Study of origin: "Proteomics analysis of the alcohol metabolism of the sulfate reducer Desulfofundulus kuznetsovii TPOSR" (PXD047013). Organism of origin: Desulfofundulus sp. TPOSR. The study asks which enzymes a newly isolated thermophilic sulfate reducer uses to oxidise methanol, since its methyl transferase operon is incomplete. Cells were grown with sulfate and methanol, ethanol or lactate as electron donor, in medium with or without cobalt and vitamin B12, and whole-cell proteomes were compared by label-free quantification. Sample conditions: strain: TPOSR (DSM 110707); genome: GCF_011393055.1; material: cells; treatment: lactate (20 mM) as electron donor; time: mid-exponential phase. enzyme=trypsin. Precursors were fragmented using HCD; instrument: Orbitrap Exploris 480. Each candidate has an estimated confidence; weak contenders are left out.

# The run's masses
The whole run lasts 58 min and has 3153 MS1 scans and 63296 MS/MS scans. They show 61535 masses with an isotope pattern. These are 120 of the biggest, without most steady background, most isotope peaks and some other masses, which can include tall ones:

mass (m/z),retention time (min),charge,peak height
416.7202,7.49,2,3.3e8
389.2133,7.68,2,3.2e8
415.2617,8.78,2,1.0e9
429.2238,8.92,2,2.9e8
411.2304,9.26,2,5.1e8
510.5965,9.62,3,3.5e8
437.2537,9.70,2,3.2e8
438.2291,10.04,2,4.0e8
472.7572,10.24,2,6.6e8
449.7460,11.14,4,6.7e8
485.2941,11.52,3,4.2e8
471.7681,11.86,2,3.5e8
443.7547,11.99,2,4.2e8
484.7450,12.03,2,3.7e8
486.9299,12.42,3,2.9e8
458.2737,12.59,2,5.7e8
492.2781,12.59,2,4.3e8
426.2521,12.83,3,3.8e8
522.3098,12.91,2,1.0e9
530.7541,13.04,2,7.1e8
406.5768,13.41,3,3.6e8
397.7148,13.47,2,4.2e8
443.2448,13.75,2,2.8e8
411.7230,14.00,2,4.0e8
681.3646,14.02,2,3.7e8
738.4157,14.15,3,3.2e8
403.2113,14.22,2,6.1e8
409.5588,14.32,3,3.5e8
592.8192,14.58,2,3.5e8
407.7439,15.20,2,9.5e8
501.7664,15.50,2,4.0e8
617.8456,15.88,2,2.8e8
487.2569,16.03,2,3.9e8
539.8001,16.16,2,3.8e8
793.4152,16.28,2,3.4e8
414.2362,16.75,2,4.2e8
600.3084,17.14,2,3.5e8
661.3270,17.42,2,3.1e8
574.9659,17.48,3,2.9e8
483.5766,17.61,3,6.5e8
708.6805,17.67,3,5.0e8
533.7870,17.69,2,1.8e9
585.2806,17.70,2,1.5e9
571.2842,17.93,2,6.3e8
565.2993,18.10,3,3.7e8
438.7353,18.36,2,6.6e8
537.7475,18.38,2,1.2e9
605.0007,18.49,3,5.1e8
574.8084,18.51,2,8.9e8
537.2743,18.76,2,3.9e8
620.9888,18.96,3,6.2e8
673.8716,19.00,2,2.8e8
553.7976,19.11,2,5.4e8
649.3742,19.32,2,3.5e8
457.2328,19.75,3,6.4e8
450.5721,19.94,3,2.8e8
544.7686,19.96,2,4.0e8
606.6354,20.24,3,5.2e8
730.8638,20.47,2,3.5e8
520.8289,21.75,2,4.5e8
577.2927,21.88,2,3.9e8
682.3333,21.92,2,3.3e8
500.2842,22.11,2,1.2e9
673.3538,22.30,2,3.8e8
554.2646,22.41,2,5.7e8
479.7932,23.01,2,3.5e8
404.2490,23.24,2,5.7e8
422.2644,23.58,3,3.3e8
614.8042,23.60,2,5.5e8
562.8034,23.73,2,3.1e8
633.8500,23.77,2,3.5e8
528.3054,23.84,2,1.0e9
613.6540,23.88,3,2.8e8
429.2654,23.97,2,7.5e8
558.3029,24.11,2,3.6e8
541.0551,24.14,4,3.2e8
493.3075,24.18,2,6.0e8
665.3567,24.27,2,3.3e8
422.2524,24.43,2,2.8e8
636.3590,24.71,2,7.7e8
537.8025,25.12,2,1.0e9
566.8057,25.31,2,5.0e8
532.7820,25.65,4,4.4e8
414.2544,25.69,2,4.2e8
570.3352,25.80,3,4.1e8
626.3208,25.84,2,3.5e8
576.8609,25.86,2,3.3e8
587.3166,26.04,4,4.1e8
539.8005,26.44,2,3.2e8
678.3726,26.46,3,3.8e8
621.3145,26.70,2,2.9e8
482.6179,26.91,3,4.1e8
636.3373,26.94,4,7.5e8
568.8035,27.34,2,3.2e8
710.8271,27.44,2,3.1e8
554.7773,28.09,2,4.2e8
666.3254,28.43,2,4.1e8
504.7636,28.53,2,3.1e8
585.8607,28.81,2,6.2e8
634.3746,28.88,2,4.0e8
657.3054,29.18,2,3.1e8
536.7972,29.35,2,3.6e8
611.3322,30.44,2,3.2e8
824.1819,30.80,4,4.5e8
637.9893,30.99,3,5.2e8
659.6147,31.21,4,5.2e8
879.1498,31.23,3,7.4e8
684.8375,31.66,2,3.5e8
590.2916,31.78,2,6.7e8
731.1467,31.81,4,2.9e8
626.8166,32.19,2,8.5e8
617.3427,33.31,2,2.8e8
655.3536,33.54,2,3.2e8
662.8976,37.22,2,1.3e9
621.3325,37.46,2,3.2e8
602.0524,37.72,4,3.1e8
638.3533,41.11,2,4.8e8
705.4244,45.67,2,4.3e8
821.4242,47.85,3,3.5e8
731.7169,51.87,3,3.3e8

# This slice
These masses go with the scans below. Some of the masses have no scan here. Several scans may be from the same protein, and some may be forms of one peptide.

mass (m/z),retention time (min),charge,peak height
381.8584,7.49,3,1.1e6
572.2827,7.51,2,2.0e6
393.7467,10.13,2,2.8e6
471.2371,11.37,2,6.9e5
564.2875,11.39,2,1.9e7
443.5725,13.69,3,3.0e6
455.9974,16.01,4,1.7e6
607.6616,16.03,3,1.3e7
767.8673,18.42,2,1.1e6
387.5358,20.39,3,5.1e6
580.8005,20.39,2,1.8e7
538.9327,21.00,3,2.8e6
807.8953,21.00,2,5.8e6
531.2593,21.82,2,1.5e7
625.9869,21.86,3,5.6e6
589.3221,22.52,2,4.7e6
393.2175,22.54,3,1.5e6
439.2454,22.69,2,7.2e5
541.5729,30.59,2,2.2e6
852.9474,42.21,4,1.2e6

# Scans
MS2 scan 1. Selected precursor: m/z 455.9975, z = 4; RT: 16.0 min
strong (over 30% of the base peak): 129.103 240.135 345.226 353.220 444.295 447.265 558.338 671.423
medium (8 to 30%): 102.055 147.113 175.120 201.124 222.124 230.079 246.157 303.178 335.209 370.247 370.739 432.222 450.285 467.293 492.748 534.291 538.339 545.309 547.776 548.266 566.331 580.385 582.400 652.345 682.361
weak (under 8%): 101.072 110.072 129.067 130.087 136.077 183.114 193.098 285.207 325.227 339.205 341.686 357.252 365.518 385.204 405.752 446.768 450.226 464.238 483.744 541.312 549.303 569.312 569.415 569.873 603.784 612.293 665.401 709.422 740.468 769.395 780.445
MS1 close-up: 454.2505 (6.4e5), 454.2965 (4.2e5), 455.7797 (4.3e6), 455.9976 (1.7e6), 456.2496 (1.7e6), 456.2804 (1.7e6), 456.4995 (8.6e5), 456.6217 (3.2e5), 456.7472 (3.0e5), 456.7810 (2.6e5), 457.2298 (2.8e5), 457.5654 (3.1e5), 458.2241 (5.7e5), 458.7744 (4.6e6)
Candidate peptides:
1. KGLAPLEQGGTSHLEQR	firm
Source protein: Cobyric acid synthase (cobQ, A0A1M6B9Z4, Desulfofundulus thermosubterraneus)
Peak annotations:
- immonium Q, 101.072
- immonium E, 102.055
- immonium H, 110.072
- y1+, 175.120
- y2+, 303.178
- internal GLAP, 339.205
- y5++, 341.686
- b4-NH3+, 353.220
- b4+, 370.247
- y6++, 385.204
- y3+, 432.222
- y8++, 464.238
- y9-H2O++, 483.744
- y9++, 492.748
- y4+, 545.309
- y10-H2O++, 547.776
- y10-NH3++, 548.266
- b6+, 580.385
- y11-H2O++, 612.293
- y5+, 682.361
- b7+, 709.422
- y6+, 769.395

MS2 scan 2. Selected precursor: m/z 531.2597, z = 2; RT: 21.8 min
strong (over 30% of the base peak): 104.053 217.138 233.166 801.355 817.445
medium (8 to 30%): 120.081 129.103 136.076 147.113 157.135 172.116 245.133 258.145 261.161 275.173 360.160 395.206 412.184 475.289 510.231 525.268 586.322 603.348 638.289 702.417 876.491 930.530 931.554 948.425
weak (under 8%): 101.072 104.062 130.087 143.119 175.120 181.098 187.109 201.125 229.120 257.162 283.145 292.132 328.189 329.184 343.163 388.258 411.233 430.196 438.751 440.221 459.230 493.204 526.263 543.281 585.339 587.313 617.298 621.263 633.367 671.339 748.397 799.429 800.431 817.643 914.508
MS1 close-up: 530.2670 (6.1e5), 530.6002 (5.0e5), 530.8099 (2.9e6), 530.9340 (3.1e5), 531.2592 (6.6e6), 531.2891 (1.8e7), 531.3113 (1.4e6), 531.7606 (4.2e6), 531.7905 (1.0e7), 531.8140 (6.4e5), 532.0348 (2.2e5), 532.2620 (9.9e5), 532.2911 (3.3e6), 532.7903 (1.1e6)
Candidate peptides:
1. IFYQDGYR	firm
Source protein: Cobyric acid synthase (cobQ, A0A1M6B9Z4, Desulfofundulus thermosubterraneus)
Peak annotations:
- immonium Q, 101.072
- immonium F, 120.081
- immonium Y, 136.076
- y1+, 175.120
- a2+, 233.166
- b2+, 261.161
- y3+, 395.206
- y4-NH3+, 493.204
- y4+, 510.231
- y5-NH3+, 621.263
- y5+, 638.289
- y6+, 801.355
- y7+, 948.425

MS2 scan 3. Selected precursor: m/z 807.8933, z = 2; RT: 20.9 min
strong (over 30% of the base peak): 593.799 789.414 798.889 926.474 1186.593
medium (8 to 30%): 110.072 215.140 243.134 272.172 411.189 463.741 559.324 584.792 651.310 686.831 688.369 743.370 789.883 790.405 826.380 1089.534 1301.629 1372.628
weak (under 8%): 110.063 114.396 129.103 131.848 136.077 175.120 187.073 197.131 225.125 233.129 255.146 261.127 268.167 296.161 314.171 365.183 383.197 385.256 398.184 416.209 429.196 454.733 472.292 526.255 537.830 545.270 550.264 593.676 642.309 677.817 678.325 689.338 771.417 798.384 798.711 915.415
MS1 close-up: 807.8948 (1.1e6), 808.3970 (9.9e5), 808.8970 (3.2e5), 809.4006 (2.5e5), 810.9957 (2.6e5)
Candidate peptides:
1. ELADPYHTESSIPR	firm
Source protein: Cobyric acid synthase (cobQ, A0A1M6B9Z4, Desulfofundulus thermosubterraneus)
Peak annotations:
- immonium H, 110.072
- immonium Y, 136.077
- y1+, 175.120
- internal AD, 187.073
- a2+, 215.140
- b2-H2O+, 225.125
- b2+, 243.134
- y2-NH3+, 255.146
- y2+, 272.172
- b3-H2O+, 296.161
- b3+, 314.171
- y3+, 385.256
- internal PYH, 398.184
- b4-H2O+, 411.189
- b4+, 429.196
- y8-H2O++, 454.733
- y8++, 463.741
- y4+, 472.292
- b5+, 526.255
- y9++, 545.270
- y5+, 559.324
- y10-H2O++, 584.792
- y10++, 593.799
- y11-H2O++, 642.309
- y11++, 651.310
- y12-H2O++, 677.817
- y12-NH3++, 678.325
- y12++, 686.831
- y6+, 688.369
- y13++, 743.370
- y7+, 789.414
- a7+, 798.384
- prec-H2O++, 798.889
- b7+, 826.380
- y8+, 926.474
- y9+, 1089.534
- y10+, 1186.593
- y11+, 1301.629
- y12+, 1372.628

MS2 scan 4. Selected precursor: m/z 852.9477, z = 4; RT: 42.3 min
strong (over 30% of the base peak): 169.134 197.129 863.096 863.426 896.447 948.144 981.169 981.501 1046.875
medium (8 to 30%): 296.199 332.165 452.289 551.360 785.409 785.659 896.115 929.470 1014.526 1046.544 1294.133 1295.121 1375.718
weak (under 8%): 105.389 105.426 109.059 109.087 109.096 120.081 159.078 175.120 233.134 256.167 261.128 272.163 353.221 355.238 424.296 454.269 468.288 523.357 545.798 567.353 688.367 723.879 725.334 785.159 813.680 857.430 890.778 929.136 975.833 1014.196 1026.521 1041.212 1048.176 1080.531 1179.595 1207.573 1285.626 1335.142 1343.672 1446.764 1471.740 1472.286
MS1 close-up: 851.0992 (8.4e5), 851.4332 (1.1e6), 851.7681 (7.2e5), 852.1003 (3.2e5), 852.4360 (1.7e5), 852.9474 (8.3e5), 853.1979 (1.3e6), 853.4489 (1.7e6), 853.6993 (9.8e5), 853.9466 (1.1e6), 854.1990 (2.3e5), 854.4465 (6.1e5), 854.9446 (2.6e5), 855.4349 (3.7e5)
Candidate peptides:
1. TGIPVVGVVPYFEGFRVQEEDTVSEE[+14.0157]SLRR	speculative
2. TGIPVVGVVPYFEGFRVQEEDTVSE[+14.0157]ESLRR	speculative
3. TGIPVVGVVPYFEGFRVQEEDTVSEESLR[+14.0157]R	speculative
Source protein: Cobyric acid synthase (cobQ, A0A1M6B9Z4, Desulfofundulus thermosubterraneus), if the peptide is right
Peak annotations, taking the likeliest candidate:
- immonium F, 120.081
- b2+, 159.078
- y1+, 175.120
- internal VVG, 256.167
- b3+, 272.163
- internal PVV, 296.199
- internal PVVG, 353.221
- internal VVGV, 355.238
- internal PVVGV, 452.289
- b5+, 468.288
- y9++, 545.798
- internal PVVGVV, 551.360
- b6+, 567.353
- y27++++, 785.159
- y27++++ 13C, 785.409
- y27++++ 13C2, 785.659
- y21+++, 863.096
- y21+++ 13C, 863.426
- y22+++, 896.115
- y22+++ 13C, 896.447
- y23+++, 929.136
- y23+++ 13C, 929.470
- y24+++, 948.144
- y25+++, 981.169
- y25+++ 13C, 981.501
- y26+++, 1014.196
- y26+++ 13C, 1014.526
- y27+++, 1046.544
- y27+++ 13C, 1046.875
- y21-NH3++, 1285.626
- y21++, 1294.133
- y22-NH3++, 1335.142
- y22++, 1343.672

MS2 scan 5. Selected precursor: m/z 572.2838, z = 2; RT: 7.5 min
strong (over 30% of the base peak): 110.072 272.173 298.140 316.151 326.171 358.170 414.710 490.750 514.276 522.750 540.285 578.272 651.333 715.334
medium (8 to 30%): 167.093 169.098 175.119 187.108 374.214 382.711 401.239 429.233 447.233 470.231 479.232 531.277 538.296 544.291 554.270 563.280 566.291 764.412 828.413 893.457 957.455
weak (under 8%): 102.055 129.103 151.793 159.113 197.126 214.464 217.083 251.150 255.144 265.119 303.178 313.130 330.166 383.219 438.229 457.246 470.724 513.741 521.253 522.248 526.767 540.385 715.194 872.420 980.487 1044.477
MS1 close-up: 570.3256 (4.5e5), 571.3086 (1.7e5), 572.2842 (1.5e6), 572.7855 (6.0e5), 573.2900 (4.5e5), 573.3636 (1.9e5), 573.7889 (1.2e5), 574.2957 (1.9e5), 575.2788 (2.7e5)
Candidate peptides:
1. VSEIHGM[+15.9949]AQR	firm
Source protein: Indolepyruvate ferredoxin oxidoreductase beta subunit (SAMN02745219_02831, A0A1M6KAV8, Desulfofundulus thermosubterraneus)
Peak annotations:
- immonium E, 102.055
- immonium H, 110.072
- a2+, 159.113
- b2-H2O+, 169.098
- y1+, 175.119
- b2+, 187.108
- internal SE, 217.083
- internal IH, 251.150
- b3-H2O+, 298.140
- y2+, 303.178
- b3+, 316.151
- y6-CH4SO++, 326.171
- internal SEI, 330.166
- y6++, 358.170
- y3+, 374.214
- y7-CH4SO++, 382.711
- a4+, 401.239
- y7++, 414.710
- b4+, 429.233
- y8-CH4SO++, 447.233
- y8-H2O++, 470.231
- y8-NH3++, 470.724
- y8++, 479.232
- y9-CH4SO++, 490.750
- y9-H2O++, 513.741
- y5-CH4SO+, 514.276
- y4+, 521.253
- y9++, 522.750
- a5+, 538.296
- prec-CH4SO++, 540.285
- prec-H2O++, 563.280
- b5+, 566.291
- y5+, 578.272
- y6-CH4SO+, 651.333
- y6+, 715.334
- y7-CH4SO+, 764.412
- y7+, 828.413
- y8-CH4SO+, 893.457
- y8+, 957.455
- y9-CH4SO+, 980.487
- y9+, 1044.477

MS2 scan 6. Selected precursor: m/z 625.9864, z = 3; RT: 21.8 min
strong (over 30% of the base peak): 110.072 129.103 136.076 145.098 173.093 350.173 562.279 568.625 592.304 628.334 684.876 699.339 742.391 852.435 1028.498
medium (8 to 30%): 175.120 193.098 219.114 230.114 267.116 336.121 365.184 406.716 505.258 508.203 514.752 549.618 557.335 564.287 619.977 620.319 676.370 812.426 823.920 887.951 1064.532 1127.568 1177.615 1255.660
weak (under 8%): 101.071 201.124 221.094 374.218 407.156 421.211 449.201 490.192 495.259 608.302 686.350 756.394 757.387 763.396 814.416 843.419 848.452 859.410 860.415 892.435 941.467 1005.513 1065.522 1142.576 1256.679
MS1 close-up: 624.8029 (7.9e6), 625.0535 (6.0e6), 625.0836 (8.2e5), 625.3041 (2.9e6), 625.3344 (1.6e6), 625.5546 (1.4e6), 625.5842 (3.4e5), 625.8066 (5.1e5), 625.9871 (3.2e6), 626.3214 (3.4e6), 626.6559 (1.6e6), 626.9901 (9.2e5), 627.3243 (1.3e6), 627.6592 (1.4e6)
Candidate peptides: unassigned

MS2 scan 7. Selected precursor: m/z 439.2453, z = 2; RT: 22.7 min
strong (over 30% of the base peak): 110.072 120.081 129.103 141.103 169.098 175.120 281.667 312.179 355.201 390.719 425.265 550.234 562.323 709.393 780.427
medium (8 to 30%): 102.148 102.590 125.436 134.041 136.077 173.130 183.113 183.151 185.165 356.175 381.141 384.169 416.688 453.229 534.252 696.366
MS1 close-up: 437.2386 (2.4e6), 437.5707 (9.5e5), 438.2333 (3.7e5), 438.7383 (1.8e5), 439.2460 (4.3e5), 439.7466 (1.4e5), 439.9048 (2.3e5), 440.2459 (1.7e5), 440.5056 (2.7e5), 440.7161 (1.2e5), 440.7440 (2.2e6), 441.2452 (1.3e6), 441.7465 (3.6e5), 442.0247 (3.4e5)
Candidate peptides:
1. PAFHIHR	firm
Source protein: Cobyric acid synthase (cobQ, A0A1M6B9Z4, Desulfofundulus thermosubterraneus)
Peak annotations:
- immonium H, 110.072
- immonium F, 120.081
- a2+, 141.103
- b2+, 169.098
- y1+, 175.120
- y4++, 281.667
- y2+, 312.179
- y5++, 355.201
- internal AFH, 356.175
- y6++, 390.719
- y3+, 425.265
- b4+, 453.229
- y4+, 562.323
- y5+, 709.393
- y6+, 780.427

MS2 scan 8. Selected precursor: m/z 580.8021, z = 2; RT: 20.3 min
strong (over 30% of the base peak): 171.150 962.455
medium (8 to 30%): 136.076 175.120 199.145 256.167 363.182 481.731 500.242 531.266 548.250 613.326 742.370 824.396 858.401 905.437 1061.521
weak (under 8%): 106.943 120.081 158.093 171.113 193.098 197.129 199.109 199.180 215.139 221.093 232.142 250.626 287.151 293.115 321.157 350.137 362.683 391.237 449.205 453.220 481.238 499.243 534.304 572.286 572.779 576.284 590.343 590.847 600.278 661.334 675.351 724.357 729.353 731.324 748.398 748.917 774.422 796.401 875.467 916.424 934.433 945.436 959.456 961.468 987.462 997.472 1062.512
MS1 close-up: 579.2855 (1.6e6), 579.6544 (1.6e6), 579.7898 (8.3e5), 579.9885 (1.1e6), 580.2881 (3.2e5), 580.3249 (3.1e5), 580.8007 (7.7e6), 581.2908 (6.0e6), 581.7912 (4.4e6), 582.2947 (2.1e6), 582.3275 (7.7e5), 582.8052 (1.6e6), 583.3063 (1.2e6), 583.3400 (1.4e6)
Candidate peptides:
1. VVGYEIHMGR	firm
Source protein: Cobyric acid synthase (cobQ, A0A1M6B9Z4, Desulfofundulus thermosubterraneus)
Peak annotations:
- immonium Y, 136.076
- y1-NH3+, 158.093
- a2+, 171.150
- y1+, 175.120
- internal GY-CO, 193.098
- b2+, 199.145
- internal GY, 221.093
- y2+, 232.142
- b3+, 256.167
- internal YE, 293.115
- internal GYE, 350.137
- y6-H2O++, 362.683
- y3+, 363.182
- internal VGYE, 449.205
- y7++, 453.220
- y8++, 481.731
- y4+, 500.242
- y9++, 531.266
- prec-NH3++, 572.286
- y5+, 613.326
- y6-H2O+, 724.357
- y6+, 742.370
- y7+, 905.437
- y8-NH3+, 945.436
- y8+, 962.455
- y9+, 1061.521
Further peaks fit a co-eluting peptide: FREDLYYR (2+, m/z 581.29): b4+ 548.250, b5+ 661.334, b6+ 824.396, y6+ 858.401, b7+ 987.462

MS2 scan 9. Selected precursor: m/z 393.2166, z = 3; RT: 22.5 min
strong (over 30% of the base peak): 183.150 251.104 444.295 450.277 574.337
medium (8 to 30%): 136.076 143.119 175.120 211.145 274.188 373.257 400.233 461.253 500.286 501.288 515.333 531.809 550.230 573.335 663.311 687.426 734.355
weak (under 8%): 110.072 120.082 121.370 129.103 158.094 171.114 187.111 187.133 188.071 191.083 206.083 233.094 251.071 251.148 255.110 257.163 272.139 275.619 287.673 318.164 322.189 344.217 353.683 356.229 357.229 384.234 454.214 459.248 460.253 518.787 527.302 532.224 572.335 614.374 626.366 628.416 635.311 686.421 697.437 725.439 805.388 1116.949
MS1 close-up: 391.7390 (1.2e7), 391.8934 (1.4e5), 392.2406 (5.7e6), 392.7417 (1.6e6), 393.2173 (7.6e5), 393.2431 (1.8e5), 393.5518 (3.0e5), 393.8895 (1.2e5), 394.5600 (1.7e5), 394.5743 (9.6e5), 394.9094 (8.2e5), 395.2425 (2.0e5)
Candidate peptides:
1. DYDRLAAVVR	firm
Source protein: Cobyric acid synthase (cobQ, A0A1M6B9Z4, Desulfofundulus thermosubterraneus)
Peak annotations:
- immonium Y, 136.076
- internal AV-CO, 143.119
- y1-NH3+, 158.094
- internal AV, 171.114
- y1+, 175.120
- y3++, 187.133
- a2+, 251.104
- y2-NH3+, 257.163
- internal DR, 272.139
- y2+, 274.188
- b4++, 275.619
- y3-NH3+, 356.229
- y3+, 373.257
- y4+, 444.295
- y8++, 450.277
- y5+, 515.333
- y9++, 531.809
- b4-H2O+, 532.224
- b4+, 550.230
- y6+, 628.416
- b5+, 663.311
- b6+, 734.355
- b7+, 805.388

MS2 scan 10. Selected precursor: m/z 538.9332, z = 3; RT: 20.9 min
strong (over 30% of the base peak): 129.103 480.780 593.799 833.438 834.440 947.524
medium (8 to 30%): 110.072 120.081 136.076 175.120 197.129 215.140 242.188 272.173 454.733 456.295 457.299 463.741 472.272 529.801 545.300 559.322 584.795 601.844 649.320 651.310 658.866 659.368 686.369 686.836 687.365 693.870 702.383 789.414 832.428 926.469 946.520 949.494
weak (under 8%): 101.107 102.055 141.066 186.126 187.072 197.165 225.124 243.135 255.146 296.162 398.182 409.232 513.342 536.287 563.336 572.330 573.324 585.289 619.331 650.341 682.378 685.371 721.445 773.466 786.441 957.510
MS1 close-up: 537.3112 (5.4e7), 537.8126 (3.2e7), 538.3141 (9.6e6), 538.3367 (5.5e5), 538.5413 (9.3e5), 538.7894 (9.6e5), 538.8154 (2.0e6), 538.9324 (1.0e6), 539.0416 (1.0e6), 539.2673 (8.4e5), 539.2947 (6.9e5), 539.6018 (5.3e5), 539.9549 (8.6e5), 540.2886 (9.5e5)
The same neutral mass as scan 3, at another charge and at about the same time. Shared peaks include scan 3's y2+, y5+, y7+, y8+, y8++, y10++, y11++ and y12++.
Candidate peptides:
1. ELADPYHTESSIPR	firm
Source protein: Cobyric acid synthase (cobQ, A0A1M6B9Z4, Desulfofundulus thermosubterraneus)
Peak annotations:
- a1+, 102.055
- immonium H, 110.072
- immonium Y, 136.076
- y1+, 175.120
- a2+, 215.140
- b2-H2O+, 225.124
- b2+, 243.135
- y2-NH3+, 255.146
- y2+, 272.173
- b3-H2O+, 296.162
- internal PYH, 398.182
- y8-H2O++, 454.733
- y8++, 463.741
- y5+, 559.322
- y10-H2O++, 584.795
- y10-NH3++, 585.289
- y10++, 593.799
- y11++, 651.310
- y12++, 686.836
- y7+, 789.414
- y8+, 926.469

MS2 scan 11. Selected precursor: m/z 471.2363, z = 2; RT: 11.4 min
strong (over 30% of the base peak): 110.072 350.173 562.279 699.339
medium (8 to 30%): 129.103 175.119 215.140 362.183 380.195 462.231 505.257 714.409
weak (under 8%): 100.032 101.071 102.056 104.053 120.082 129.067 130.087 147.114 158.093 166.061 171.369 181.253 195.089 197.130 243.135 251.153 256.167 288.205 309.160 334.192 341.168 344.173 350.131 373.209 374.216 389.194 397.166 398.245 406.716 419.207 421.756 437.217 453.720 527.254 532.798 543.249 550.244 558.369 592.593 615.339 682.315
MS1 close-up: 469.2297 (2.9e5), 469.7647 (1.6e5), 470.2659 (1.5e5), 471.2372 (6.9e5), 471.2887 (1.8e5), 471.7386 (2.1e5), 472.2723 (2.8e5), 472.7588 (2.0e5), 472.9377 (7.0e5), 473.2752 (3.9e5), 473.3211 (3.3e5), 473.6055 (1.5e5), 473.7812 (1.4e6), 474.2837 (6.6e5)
Candidate peptides:
1. EIHGMAQR	firm
Source protein: Indolepyruvate ferredoxin oxidoreductase beta subunit (SAMN02745219_02831, A0A1M6KAV8, Desulfofundulus thermosubterraneus)
Peak annotations:
- immonium Q, 101.071
- a1+, 102.056
- immonium M, 104.053
- immonium H, 110.072
- y1-NH3+, 158.093
- y1+, 175.119
- internal HG, 195.089
- a2+, 215.140
- b2+, 243.135
- internal IH, 251.153
- y6++, 350.173
- b3-H2O+, 362.183
- y3+, 374.216
- b3+, 380.195
- internal HGMA, 397.166
- y7++, 406.716
- b4-H2O+, 419.207
- b4+, 437.217
- prec-H2O++, 462.231
- y4+, 505.257
- b5-H2O+, 550.244
- y5+, 562.279
- y6-NH3+, 682.315
- y6+, 699.339

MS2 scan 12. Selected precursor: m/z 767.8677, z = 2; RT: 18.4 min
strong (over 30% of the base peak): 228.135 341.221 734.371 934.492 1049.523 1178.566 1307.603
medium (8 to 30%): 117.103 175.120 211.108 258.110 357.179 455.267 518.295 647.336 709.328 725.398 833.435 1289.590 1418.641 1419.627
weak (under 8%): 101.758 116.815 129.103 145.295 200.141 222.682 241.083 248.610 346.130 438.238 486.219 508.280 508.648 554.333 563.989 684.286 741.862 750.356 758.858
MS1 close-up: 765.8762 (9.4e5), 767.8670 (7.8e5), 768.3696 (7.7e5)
Candidate peptides:
1. VQEEDTVSEE[+14.0157]SLR	good
Source protein: Cobyric acid synthase (cobQ, A0A1M6B9Z4, Desulfofundulus thermosubterraneus)
Peak annotations:
- y1+, 175.120
- a2+, 200.141
- b2-NH3+, 211.108
- b2+, 228.135
- internal QE, 258.110
- b3+, 357.179
- b4+, 486.219
- y4+, 518.295
- y5+, 647.336
- b6-H2O+, 684.286
- y12-H2O++, 709.328
- y6+, 734.371
- prec-H2O++, 758.858
- y7+, 833.435
- y8+, 934.492
- y9+, 1049.523
- y10+, 1178.566
- y11-H2O+, 1289.590
- y11+, 1307.603
- y12-NH3+, 1418.641

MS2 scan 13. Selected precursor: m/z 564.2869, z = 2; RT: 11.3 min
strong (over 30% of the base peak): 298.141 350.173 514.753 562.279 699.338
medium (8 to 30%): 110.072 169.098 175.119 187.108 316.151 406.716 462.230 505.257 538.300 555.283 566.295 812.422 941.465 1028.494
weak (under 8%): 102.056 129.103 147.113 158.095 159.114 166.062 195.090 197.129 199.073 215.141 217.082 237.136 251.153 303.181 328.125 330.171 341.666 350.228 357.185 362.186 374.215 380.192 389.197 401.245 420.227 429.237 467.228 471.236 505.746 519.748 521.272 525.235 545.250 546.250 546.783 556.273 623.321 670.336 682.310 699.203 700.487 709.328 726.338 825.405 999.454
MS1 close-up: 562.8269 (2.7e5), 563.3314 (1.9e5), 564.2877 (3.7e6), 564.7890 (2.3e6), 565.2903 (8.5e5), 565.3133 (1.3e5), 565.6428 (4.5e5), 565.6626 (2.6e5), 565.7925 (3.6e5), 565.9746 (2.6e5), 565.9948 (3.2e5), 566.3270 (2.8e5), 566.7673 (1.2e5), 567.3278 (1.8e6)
Compared with scan 5, this peptide measures about 15.99 Da lighter. The peaks in common include scan 5's b2+, b3+, b4+, b5+, y1+, y2+ and y3+. Moved by the same mass, divided by the ion's charge: that scan's y4+ to 505.257, y5+ to 562.279, y6+ to 699.338, y6++ to 350.173, y7+ to 812.422.
Candidate peptides:
1. VSEIHGMAQR	firm
Source protein: Indolepyruvate ferredoxin oxidoreductase beta subunit (SAMN02745219_02831, A0A1M6KAV8, Desulfofundulus thermosubterraneus)
Peak annotations:
- immonium E, 102.056
- immonium H, 110.072
- y1-NH3+, 158.095
- a2+, 159.114
- b2-H2O+, 169.098
- y1+, 175.119
- b2+, 187.108
- internal HG, 195.090
- internal SE-H2O, 199.073
- internal SE, 217.082
- internal IH, 251.153
- b3-H2O+, 298.141
- y2+, 303.181
- b3+, 316.151
- y6++, 350.173
- internal EIH-H2O, 362.186
- y3+, 374.215
- internal EIH, 380.192
- y7++, 406.716
- b4+, 429.237
- y8-H2O++, 462.230
- internal SEIH, 467.228
- y8++, 471.236
- y4+, 505.257
- y9-H2O++, 505.746
- y9++, 514.753
- a5+, 538.300
- y5-NH3+, 545.250
- prec-H2O++, 555.283
- y5+, 562.279
- b5+, 566.295
- b6+, 623.321
- y6-NH3+, 682.310
- y6+, 699.338
- y7+, 812.422
- y8+, 941.465
- y9+, 1028.494

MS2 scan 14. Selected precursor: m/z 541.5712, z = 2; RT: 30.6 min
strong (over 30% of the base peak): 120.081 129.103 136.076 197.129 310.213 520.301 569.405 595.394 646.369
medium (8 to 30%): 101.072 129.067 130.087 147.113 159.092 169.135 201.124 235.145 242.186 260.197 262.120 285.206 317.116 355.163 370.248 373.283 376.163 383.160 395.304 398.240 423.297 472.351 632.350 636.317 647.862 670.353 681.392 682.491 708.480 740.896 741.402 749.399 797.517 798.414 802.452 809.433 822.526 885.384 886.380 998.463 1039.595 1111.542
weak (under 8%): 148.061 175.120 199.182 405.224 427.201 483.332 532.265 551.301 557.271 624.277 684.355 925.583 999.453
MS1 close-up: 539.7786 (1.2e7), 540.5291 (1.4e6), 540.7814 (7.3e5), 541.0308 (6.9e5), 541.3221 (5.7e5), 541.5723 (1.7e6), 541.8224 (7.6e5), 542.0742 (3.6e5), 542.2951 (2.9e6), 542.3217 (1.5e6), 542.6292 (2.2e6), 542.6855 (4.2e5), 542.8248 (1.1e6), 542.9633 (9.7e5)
Candidate peptides: not identified

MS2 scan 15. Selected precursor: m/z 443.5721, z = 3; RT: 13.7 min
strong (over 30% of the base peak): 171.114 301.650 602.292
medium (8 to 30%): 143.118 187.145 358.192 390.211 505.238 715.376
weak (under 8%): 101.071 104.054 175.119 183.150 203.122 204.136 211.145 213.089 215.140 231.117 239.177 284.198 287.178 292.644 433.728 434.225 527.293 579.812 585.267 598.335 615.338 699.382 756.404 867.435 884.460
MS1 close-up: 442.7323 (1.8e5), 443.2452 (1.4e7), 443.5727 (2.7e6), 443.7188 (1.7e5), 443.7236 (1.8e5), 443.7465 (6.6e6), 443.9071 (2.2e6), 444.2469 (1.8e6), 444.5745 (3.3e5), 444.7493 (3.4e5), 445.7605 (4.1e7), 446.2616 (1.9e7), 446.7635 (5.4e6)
Candidate peptides:
1. TIMVQGTASHVGK	good
Source protein: Cobyric acid synthase (cobQ, A0A1M6B9Z4, Desulfofundulus thermosubterraneus)
Peak annotations:
- immonium Q, 101.071
- immonium M, 104.054
- a2+, 187.145
- y2+, 204.136
- b2+, 215.140
- y9-H2O++, 433.728
- y9-NH3++, 434.225
- y5+, 527.293
- y6+, 598.335
- y7+, 699.382
- y8+, 756.404
- y9-NH3+, 867.435
- y9+, 884.460

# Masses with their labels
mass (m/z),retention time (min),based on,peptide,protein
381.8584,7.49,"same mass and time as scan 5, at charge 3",VSEIHGM[+15.9949]AQR,Indolepyruvate ferredoxin oxidoreductase beta subunit (A0A1M6KAV8)
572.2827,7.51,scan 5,VSEIHGM[+15.9949]AQR,Indolepyruvate ferredoxin oxidoreductase beta subunit (A0A1M6KAV8)
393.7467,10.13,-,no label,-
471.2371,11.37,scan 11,EIHGMAQR,Indolepyruvate ferredoxin oxidoreductase beta subunit (A0A1M6KAV8)
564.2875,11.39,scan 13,VSEIHGMAQR,Indolepyruvate ferredoxin oxidoreductase beta subunit (A0A1M6KAV8)
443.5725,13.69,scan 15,TIMVQGTASHVGK,cobQ
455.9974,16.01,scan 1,KGLAPLEQGGTSHLEQR,cobQ
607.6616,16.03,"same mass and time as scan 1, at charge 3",KGLAPLEQGGTSHLEQR,cobQ
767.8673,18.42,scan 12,VQEEDTVSEE[+14.0157]SLR,cobQ
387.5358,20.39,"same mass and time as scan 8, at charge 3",VVGYEIHMGR,cobQ
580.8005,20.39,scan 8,VVGYEIHMGR,cobQ
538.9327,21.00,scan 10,ELADPYHTESSIPR,cobQ
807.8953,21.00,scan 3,ELADPYHTESSIPR,cobQ
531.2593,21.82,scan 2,IFYQDGYR,cobQ
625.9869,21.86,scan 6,no label,-
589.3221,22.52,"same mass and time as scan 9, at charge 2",DYDRLAAVVR,cobQ
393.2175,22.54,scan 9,DYDRLAAVVR,cobQ
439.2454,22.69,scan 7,PAFHIHR,cobQ
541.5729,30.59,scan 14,no label,-
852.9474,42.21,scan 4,TGIPVVGVVPYFEGFRVQEEDTVSEE[+14.0157]SLRR (only a guess),"cobQ, if the peptide is right"

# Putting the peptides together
- Scans 1, 2, 3, 7, 8, 9, 10, 12 and 15: 8 peptides of Cobyric acid synthase (cobQ, A0A1M6B9Z4, Desulfofundulus thermosubterraneus). These scans cover residues 5-17, 27-34, 234-246, 345-358, 399-408, 417-423, 468-484 and 487-496 of its 523 residues. Scan 4 may belong here too.
- Scans 5, 11 and 13: 2 peptides of Indolepyruvate ferredoxin oxidoreductase beta subunit (SAMN02745219_02831, A0A1M6KAV8, Desulfofundulus thermosubterraneus). These scans cover residues 44-53 of its 197 residues.